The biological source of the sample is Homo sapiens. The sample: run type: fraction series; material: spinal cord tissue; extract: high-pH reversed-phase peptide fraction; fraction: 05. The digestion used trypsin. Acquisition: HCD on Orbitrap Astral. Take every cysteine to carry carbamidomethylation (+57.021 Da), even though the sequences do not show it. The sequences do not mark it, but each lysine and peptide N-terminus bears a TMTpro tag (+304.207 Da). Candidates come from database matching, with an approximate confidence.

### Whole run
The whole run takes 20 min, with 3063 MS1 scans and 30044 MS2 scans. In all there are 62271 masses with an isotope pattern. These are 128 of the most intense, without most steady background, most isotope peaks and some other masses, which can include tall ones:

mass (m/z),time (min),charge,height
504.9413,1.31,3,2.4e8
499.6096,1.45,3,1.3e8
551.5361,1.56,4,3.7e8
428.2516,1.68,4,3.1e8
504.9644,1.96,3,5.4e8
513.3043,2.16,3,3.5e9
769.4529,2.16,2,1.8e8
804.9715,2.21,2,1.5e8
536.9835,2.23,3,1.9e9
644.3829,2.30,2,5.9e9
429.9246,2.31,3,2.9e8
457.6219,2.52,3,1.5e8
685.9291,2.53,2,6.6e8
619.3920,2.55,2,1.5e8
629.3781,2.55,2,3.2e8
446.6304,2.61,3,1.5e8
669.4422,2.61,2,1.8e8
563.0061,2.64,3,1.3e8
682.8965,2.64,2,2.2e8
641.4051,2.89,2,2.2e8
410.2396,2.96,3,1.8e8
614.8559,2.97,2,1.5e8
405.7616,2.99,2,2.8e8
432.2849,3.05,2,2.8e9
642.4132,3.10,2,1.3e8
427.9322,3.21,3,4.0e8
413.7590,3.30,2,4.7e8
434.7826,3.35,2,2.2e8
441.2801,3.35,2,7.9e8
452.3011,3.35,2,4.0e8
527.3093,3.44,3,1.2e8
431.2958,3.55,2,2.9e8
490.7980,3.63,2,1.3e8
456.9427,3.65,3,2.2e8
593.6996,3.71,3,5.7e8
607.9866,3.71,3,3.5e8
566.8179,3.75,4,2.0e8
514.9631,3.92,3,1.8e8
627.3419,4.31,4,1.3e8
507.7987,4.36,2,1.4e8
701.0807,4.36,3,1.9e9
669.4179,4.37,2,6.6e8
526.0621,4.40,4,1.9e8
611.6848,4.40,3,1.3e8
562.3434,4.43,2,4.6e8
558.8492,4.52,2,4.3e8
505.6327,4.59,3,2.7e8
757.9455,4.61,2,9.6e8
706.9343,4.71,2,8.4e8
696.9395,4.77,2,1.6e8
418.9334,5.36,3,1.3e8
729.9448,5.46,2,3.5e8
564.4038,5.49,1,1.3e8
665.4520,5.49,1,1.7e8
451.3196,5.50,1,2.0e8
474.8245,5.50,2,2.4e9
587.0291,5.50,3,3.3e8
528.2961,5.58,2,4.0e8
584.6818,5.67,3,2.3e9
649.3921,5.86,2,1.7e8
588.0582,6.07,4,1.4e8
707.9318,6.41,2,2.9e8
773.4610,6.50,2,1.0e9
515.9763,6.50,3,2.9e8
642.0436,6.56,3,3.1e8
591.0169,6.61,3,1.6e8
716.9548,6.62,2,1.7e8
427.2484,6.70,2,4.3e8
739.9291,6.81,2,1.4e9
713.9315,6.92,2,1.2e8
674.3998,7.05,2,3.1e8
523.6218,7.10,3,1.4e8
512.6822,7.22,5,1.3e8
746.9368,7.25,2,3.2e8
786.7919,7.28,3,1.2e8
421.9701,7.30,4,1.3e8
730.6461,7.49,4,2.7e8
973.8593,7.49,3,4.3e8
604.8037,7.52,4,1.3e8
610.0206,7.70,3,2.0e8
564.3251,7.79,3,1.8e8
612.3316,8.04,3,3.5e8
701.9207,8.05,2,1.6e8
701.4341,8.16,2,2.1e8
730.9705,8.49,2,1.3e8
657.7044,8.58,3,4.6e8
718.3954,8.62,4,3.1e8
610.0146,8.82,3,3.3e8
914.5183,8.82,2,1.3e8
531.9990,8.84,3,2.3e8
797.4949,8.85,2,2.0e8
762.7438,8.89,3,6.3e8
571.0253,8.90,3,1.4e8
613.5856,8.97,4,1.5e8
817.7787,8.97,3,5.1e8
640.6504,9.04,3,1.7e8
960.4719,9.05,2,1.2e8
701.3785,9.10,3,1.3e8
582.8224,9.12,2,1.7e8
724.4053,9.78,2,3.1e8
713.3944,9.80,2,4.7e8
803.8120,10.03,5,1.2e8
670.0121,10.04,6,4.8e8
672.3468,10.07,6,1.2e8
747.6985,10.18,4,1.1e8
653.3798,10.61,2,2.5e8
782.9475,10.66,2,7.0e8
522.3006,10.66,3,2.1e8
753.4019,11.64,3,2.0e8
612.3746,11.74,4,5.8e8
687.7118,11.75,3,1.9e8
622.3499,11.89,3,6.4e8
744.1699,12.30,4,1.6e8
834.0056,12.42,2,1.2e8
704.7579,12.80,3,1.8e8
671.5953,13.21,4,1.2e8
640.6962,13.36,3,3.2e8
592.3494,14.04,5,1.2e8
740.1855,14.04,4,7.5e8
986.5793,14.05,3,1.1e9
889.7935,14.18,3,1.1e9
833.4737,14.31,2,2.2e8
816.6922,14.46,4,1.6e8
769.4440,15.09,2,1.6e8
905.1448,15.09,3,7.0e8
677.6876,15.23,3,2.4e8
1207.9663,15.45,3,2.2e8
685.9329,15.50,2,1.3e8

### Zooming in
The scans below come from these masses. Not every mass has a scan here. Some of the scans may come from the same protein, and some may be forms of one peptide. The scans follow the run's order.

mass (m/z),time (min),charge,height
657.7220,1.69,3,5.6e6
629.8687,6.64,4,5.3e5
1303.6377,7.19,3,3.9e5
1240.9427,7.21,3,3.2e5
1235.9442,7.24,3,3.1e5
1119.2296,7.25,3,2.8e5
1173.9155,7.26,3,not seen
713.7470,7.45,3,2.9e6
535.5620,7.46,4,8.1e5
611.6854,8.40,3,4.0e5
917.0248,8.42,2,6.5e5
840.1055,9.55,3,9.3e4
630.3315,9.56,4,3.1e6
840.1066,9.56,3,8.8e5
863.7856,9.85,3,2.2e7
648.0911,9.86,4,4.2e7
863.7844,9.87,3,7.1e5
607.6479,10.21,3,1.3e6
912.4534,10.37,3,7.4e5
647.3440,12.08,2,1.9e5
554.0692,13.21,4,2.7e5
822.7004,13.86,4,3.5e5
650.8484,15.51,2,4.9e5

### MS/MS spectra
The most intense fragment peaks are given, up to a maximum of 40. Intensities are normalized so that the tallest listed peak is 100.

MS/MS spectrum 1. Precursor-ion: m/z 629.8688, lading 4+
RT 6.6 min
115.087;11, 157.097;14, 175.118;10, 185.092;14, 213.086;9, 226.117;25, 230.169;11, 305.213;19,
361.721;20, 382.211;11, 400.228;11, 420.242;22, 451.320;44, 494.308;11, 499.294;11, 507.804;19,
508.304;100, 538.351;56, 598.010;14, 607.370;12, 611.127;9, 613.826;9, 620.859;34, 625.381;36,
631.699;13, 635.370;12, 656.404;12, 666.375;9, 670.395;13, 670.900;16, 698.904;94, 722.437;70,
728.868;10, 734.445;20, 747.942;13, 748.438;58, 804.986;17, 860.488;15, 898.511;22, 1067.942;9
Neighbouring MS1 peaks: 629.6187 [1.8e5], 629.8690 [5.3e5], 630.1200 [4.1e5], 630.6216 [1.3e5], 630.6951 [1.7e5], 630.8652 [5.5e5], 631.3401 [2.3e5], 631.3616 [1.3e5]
Best hit: DYKPQVGVIADPSSK 99%
Peak identities:
int VG	157.10
int PS	185.09
int DP	213.09
int PQ	226.12
whole tag	305.21
y(4)(2+)	361.72
int PQVG	382.21
b(1)	420.24
y(1)	451.32
b(3)-18(2+)	499.29
b(3)(2+)	508.30
y(2)	538.35
y(3)-18	607.37
b(5)(2+)	620.86
y(3)	625.38
b(6)(2+)	670.40
b(6)(2+) isotope	670.90
b(7)(2+)	698.90
y(4)	722.44
b(8)(2+)	748.44
b(9)(2+)	804.99

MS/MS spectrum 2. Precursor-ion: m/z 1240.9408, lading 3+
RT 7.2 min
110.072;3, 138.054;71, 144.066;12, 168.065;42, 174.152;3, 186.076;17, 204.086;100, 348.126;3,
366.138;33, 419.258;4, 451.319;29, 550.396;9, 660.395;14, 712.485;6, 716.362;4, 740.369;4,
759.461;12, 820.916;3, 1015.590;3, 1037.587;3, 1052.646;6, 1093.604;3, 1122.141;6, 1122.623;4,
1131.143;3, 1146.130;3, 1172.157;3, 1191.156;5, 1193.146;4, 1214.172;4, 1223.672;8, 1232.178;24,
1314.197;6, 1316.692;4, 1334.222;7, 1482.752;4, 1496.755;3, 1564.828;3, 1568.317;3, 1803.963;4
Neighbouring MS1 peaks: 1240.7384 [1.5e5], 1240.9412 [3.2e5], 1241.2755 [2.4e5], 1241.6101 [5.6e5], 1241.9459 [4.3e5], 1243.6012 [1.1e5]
Best hit: unidentified

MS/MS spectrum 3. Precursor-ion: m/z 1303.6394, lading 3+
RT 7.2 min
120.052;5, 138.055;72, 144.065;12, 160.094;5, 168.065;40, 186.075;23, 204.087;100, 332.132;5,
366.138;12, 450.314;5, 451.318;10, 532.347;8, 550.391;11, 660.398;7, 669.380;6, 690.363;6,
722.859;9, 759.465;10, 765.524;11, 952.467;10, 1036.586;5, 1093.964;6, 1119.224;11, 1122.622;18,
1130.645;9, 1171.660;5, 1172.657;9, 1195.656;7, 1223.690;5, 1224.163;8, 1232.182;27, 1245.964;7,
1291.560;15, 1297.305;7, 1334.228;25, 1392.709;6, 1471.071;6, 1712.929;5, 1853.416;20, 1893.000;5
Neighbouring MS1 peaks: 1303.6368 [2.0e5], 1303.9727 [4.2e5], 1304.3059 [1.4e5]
Best hit: NLQVYNATSNSLTVK plus an N-glycan near 1648 Da; its composition is open, taking the precursor as the M+1 isotope peak 90%
Peak identities:
oxonium HexNAc fragment	138.06
oxonium HexNAc fragment	144.07
oxonium HexNAc-2H2O	168.07
oxonium HexNAc-H2O	186.08
oxonium HexNAc	204.09
oxonium HexHexNAc	366.14
y(1)	451.32
b(2)	532.35
y(2)	550.39
b(3)	660.40
b(4)	759.47
b(6)	1036.59
Y0(2+)	1130.65
Y1(2+)	1232.18
b(10)-17	1392.71

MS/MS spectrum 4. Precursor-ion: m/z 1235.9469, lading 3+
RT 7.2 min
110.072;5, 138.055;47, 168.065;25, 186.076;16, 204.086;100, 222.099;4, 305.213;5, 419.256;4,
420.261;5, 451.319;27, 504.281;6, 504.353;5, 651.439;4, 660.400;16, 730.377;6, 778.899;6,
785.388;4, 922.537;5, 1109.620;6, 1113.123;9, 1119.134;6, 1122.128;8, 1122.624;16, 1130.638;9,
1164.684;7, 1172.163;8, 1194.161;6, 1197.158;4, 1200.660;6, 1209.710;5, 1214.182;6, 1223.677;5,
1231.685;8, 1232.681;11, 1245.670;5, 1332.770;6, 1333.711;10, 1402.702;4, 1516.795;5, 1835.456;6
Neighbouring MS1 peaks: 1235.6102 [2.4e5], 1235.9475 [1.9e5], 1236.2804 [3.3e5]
Best hit: NLQVYNATSNSLTVK plus an N-glycan near 1445 Da; its composition is open, taking the precursor as the M+1 isotope peak 90%
Peak identities:
oxonium HexNAc fragment	138.06
oxonium HexNAc-2H2O	168.07
oxonium HexNAc-H2O	186.08
oxonium HexNAc	204.09
whole tag	305.21
b(1)	419.26
y(1)	451.32
int LQVY	504.28
a(2)	504.35
y(3)	651.44
b(3)	660.40
b(5)	922.54
Y0(2+)	1130.64
Y2(2+)	1333.71

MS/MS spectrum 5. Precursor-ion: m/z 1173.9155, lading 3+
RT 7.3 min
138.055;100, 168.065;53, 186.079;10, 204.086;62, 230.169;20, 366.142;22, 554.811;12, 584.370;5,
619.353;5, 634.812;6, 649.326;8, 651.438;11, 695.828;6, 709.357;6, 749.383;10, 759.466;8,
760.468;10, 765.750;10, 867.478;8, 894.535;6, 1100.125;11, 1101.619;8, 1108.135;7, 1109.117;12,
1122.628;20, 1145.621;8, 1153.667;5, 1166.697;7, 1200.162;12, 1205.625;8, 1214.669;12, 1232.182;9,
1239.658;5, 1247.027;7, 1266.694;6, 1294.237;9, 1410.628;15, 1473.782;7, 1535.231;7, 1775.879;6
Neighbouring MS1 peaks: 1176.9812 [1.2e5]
Best hit: unidentified

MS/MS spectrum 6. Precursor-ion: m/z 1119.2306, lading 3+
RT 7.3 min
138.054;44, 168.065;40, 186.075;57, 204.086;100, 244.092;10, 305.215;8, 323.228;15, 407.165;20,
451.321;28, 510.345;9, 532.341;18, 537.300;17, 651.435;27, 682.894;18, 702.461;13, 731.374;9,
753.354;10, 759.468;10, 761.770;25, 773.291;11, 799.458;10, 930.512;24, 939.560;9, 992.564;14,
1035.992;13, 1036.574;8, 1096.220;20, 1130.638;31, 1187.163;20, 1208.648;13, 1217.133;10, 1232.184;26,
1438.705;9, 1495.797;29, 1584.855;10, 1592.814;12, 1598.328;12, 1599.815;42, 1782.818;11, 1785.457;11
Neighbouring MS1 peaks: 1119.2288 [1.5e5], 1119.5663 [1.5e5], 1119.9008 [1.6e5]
Best hit: NLQVYN[Glycan:HexNAc3Hex3]ATSNSLTVK 90%
Peak identities:
oxonium HexNAc fragment	138.05
oxonium HexNAc-2H2O	168.07
oxonium HexNAc-H2O	186.08
oxonium HexNAc	204.09
whole tag	305.22
y(1)	451.32
b(2)	532.34
y(3)	651.44
b(4)	759.47
b(6)	1036.57
Y0(2+)	1130.64
b(8)	1208.65
Y1(2+)	1232.18
b(12)-17	1592.81

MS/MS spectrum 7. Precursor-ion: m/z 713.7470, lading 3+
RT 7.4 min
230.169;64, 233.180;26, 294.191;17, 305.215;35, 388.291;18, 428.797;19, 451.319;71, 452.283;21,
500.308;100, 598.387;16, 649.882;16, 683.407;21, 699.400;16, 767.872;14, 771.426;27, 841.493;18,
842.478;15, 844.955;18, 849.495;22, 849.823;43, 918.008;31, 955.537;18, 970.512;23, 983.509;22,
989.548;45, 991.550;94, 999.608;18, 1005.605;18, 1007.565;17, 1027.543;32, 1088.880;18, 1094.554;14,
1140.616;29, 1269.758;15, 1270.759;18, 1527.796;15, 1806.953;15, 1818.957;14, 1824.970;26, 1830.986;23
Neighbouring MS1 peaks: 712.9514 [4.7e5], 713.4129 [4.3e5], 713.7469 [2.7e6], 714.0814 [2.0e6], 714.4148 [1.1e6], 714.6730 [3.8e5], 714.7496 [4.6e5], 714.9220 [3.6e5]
Best hit: FKDLGEENFK 99%
Peak identities:
whole tag	305.22
y(1)	451.32
b(1)	452.28
b(3)(2+)	500.31
y(2)	598.39
b(6)(2+)	649.88
b(8)(2+)	771.43
b(9)(2+)	844.96
y(5)	970.51
b(3)	999.61
y(6)	1027.54
y(7)	1140.62

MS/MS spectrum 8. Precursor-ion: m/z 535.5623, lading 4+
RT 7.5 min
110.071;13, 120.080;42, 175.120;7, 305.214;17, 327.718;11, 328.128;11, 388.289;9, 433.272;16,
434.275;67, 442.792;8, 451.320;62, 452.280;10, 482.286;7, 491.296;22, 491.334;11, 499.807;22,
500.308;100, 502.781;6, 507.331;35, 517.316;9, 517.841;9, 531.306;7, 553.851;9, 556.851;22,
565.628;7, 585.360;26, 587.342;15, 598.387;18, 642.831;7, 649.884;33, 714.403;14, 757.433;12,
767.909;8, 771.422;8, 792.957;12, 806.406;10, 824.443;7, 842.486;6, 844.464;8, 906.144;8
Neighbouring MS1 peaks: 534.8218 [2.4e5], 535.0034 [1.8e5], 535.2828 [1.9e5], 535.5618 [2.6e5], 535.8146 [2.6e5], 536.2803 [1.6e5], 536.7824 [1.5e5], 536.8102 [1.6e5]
The same neutral mass as scan 7, in a different charge state and at about the same time. Recurring here: that scan's b(1), b(3)(2+), b(6)(2+), b(8)(2+), y(1) and y(2).
Best hit: FKDLGEENFK 99%
Peak identities:
Imm-F	120.08
whole tag	305.21
b(2)-17(2+)	434.28
b(2)(2+)	442.79
y(1)	451.32
b(1)	452.28
b(3)-18(2+)	491.30
b(3)(2+)	500.31
precursor-17(4+)	531.31
b(4)(2+)	556.85
b(5)(2+)	585.36
y(2)	598.39
b(6)(2+)	649.88
b(7)(2+)	714.40
b(8)(2+)	771.42
y(4)-17	824.44
y(9)(2+)	844.46

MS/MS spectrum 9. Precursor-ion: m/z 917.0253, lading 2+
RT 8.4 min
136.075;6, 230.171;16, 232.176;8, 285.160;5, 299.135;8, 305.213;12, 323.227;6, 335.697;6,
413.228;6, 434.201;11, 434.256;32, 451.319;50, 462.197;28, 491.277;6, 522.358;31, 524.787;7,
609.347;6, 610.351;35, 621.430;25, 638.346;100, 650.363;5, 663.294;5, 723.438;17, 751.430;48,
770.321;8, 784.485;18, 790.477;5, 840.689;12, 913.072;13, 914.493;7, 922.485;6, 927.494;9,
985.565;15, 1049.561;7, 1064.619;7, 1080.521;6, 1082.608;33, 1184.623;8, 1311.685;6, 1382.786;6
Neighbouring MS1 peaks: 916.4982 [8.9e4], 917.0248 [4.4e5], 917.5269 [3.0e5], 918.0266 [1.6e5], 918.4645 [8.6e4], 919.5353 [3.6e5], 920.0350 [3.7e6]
Best hit: EGFIPSNYVAK 99%
Peak identities:
Imm-Y	136.08
int PSN	299.14
whole tag	305.21
b(1)	434.26
y(1)	451.32
int PSNY	462.20
b(2)	491.28
y(2)	522.36
a(3)	610.35
y(3)	621.43
b(3)	638.35
a(4)	723.44
b(4)	751.43
y(4)	784.49
y(6)	985.57
b(7)	1049.56
y(7)-18	1064.62
y(7)	1082.61
b(9)	1311.69
y(10)-17	1382.79

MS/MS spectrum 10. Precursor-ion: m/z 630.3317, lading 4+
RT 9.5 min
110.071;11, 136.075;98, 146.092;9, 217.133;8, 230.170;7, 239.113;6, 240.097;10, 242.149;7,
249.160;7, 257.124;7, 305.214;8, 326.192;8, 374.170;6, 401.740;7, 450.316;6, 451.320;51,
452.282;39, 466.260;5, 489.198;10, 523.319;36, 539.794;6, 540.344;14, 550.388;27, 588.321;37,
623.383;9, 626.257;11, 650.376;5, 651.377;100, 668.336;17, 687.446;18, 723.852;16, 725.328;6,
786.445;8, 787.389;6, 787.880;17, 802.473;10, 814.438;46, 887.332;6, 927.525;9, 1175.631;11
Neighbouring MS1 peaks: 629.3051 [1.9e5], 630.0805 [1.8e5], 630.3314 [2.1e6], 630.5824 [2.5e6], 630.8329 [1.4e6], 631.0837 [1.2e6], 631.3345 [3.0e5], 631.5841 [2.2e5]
Best hit: FAQYLQQCPFEDHVK 99%
Peak identities:
Imm-H	110.07
Imm-Y	136.08
int LQ	242.15
int QQ	257.12
whole tag	305.21
int PFE	374.17
y(4)(2+)	401.74
y(1)	451.32
b(1)	452.28
y(5)(2+)	466.26
int PFED	489.20
b(2)	523.32
y(6)(2+)	539.79
y(2)	550.39
y(7)(2+)	588.32
a(3)	623.38
int PFEDH	626.26
b(3)	651.38
y(8)(2+)	668.34
y(3)	687.45
y(9)-17(2+)	723.85
int PFEDHV	725.33
a(4)	786.45
y(10)-18(2+)	787.39
y(10)-17(2+)	787.88
y(4)	802.47
b(4)	814.44
b(5)	927.53
y(7)	1175.63

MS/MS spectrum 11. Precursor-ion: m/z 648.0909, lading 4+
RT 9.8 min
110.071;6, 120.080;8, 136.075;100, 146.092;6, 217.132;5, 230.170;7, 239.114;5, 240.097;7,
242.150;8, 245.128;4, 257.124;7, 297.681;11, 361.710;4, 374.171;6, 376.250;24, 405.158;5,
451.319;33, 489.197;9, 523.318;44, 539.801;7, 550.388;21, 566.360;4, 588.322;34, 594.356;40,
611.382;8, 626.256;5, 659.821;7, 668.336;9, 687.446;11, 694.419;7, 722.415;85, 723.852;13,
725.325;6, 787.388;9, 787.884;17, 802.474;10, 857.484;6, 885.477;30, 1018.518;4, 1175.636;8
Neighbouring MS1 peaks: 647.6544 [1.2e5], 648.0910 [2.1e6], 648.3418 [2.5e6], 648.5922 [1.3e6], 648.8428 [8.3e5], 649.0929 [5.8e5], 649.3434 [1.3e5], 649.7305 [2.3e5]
Compared with scan 10, the neutral mass is about 71.04 Da heavier. Recurring here: that scan's y(1), y(2), y(3), y(4), y(7), y(7)(2+) and y(8)(2+). Shifted by that mass: scan 10's b(1) to 523.32 (b(2) here), b(2) to 594.36 (b(3) here), b(3) to 722.42 (b(4) here), b(4) to 885.48 (b(5) here).
Best hit: AFAQYLQQCPFEDHVK 99%
Peak identities:
Imm-H	110.07
Imm-F	120.08
Imm-Y	136.08
int PF-28	217.13
int LQ	242.15
int PF	245.13
int QQ	257.12
int PFE	374.17
b(1)	376.25
int CPF	405.16
y(1)	451.32
int PFED	489.20
b(2)	523.32
y(2)	550.39
a(3)	566.36
y(7)(2+)	588.32
b(3)	594.36
int PFEDH	626.26
y(8)-17(2+)	659.82
y(8)(2+)	668.34
y(3)	687.45
a(4)	694.42
b(4)	722.42
y(9)-17(2+)	723.85
int PFEDHV	725.33
y(10)-18(2+)	787.39
y(10)-17(2+)	787.88
y(4)	802.47
a(5)	857.48
b(5)	885.48
y(7)	1175.64

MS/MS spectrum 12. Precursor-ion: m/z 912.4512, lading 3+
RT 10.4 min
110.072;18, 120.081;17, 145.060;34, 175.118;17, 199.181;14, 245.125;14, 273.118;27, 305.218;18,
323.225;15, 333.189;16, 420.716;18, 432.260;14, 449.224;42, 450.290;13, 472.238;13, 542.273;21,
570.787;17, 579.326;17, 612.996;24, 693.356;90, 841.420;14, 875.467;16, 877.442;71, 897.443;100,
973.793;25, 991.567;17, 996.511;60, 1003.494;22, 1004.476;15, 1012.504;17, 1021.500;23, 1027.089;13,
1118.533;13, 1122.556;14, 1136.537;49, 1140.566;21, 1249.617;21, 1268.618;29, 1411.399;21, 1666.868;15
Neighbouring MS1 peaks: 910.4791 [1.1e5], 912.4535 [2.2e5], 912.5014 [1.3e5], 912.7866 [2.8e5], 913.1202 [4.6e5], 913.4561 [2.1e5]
Best hit: no reliable match

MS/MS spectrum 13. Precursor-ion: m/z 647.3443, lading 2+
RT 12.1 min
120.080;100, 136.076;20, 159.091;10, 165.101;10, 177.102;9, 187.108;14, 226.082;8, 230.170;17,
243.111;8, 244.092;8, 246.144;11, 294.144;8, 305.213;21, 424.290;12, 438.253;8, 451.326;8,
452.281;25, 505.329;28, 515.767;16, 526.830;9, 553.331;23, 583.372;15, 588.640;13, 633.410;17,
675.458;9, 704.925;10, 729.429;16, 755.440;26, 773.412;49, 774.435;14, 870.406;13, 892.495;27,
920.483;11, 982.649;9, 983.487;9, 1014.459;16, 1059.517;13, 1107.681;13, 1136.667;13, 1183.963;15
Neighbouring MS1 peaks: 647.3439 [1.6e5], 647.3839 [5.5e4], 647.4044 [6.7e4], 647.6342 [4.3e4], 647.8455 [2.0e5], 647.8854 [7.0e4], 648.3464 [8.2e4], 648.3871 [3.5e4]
Best hit: FTYGFQNI 98%
Peak identities:
Imm-F	120.08
Imm-Y	136.08
y(2)	246.14
whole tag	305.21
a(1)	424.29
b(1)	452.28
b(2)	553.33
b(4)	773.41
b(5)	920.48

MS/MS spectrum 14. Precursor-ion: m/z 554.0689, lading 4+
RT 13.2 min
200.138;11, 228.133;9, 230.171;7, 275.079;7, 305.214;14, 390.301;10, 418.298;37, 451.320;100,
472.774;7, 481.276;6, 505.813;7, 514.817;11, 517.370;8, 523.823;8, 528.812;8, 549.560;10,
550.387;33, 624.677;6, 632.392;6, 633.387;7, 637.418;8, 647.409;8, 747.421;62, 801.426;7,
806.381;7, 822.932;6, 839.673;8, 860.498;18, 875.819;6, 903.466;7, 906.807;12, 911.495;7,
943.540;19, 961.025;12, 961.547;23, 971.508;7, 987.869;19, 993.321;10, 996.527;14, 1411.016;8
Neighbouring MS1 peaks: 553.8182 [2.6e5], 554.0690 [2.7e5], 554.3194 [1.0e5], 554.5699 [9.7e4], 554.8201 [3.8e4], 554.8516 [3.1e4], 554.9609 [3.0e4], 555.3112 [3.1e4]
Best hit: IVDDLTINLCNSVK at M+1 99%
Peak identities:
int IN-28	200.14
int IN	228.13
int CN	275.08
whole tag	305.21
a(1)	390.30
b(1)	418.30
y(1)	451.32
b(2)	517.37
precursor-17(4+)	549.56
y(2)	550.39
b(3)	632.39
y(3)	637.42
b(4)	747.42
b(5)	860.50
y(5)	911.50
b(6)-18	943.54
b(6)	961.55

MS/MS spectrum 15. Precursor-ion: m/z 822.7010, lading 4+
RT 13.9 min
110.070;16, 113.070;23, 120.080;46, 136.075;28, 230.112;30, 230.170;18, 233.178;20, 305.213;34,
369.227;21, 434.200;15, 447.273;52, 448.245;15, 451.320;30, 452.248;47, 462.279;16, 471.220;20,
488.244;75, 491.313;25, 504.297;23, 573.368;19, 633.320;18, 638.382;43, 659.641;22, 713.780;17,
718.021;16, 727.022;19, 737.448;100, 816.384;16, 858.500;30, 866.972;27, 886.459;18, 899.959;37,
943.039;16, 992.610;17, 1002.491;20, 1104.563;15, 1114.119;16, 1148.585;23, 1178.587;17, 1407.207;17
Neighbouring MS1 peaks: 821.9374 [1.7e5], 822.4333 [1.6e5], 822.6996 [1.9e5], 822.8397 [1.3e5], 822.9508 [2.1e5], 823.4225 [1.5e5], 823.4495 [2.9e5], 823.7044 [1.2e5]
Best hit: SVFVVGVADVDYNELANIASKPSER 90%
Peak identities:
Imm-F	120.08
Imm-Y	136.08
whole tag	305.21
y(4)-17	471.22
y(4)	488.24
b(2)	491.31
y(6)(2+)	504.30
b(3)	638.38
b(4)	737.45
y(13)(2+)	866.97
b(7)	992.61
y(17)-17(2+)	1104.56
y(18)(2+)	1148.59

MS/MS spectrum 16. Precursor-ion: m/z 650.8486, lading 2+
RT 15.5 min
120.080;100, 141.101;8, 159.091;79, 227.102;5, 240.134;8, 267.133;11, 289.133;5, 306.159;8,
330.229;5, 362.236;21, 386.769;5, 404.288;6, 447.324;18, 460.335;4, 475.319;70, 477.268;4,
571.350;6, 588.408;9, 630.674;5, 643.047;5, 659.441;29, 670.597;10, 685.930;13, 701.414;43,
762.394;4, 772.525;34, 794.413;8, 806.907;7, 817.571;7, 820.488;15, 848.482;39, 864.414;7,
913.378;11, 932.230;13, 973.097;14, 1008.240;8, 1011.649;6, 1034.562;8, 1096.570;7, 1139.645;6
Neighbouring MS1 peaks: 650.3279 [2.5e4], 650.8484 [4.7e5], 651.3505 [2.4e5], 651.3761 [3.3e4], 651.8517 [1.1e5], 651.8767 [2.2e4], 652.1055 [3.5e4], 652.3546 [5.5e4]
Best hit: GIPEFWFT 95%
Peak identities:
Imm-F	120.08
Imm-W	159.09
int PE	227.10
y(2)	267.13
b(1)	362.24
a(2)	447.32
b(2)	475.32
b(4)	701.41
a(5)	820.49
b(5)	848.48
b(6)	1034.56

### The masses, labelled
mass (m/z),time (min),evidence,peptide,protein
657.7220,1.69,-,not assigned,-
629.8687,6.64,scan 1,DYKPQVGVIADPSSK,COL12A1
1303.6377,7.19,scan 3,"NLQVYNATSNSLTVK carrying about 1648 Da of N-glycan of unsettled composition, taking the precursor as the M+1 isotope peak",COL12A1
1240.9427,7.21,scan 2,not assigned,-
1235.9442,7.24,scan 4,"NLQVYNATSNSLTVK with an N-glycan of about 1445 Da, composition not settled, taking the precursor as the M+1 isotope peak",COL12A1
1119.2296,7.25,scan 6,NLQVYN[Glycan:HexNAc3Hex3]ATSNSLTVK,COL12A1
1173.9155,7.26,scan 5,not assigned,-
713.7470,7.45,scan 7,FKDLGEENFK,ALB
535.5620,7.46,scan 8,FKDLGEENFK,ALB
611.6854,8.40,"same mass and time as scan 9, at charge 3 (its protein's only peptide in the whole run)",EGFIPSNYVAK,LYN (rests on one peptide)
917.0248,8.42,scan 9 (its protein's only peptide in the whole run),EGFIPSNYVAK,LYN (rests on one peptide)
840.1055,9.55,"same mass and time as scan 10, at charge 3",FAQYLQQCPFEDHVK,ALB
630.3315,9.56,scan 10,FAQYLQQCPFEDHVK,ALB
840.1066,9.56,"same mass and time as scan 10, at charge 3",FAQYLQQCPFEDHVK,ALB
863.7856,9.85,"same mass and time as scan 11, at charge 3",AFAQYLQQCPFEDHVK,ALB
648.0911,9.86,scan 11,AFAQYLQQCPFEDHVK,ALB
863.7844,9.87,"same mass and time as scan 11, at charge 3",AFAQYLQQCPFEDHVK,ALB
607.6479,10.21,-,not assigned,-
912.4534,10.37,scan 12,not assigned,-
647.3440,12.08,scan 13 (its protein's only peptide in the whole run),FTYGFQNI,ATP6V0A1 (rests on one peptide)
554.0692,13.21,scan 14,IVDDLTINLCNSVK at M+1,COL12A1
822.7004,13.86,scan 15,SVFVVGVADVDYNELANIASKPSER,COL12A1
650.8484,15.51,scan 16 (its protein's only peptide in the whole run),GIPEFWFT,NAP1L4 (rests on one peptide)

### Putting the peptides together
- Scans 1, 3, 4, 6, 14 and 15: 4 peptides of Collagen alpha-1(XII) chain (COL12A1, Q99715). These scans cover residues 1367-1380, 1758-1772, 2454-2478 and 2603-2617 of its 3063 residues.
- Scans 7, 8, 10 and 11: 3 peptides of Albumin (ALB, P02768). These scans cover residues 35-44 and 50-65 of its 609 residues.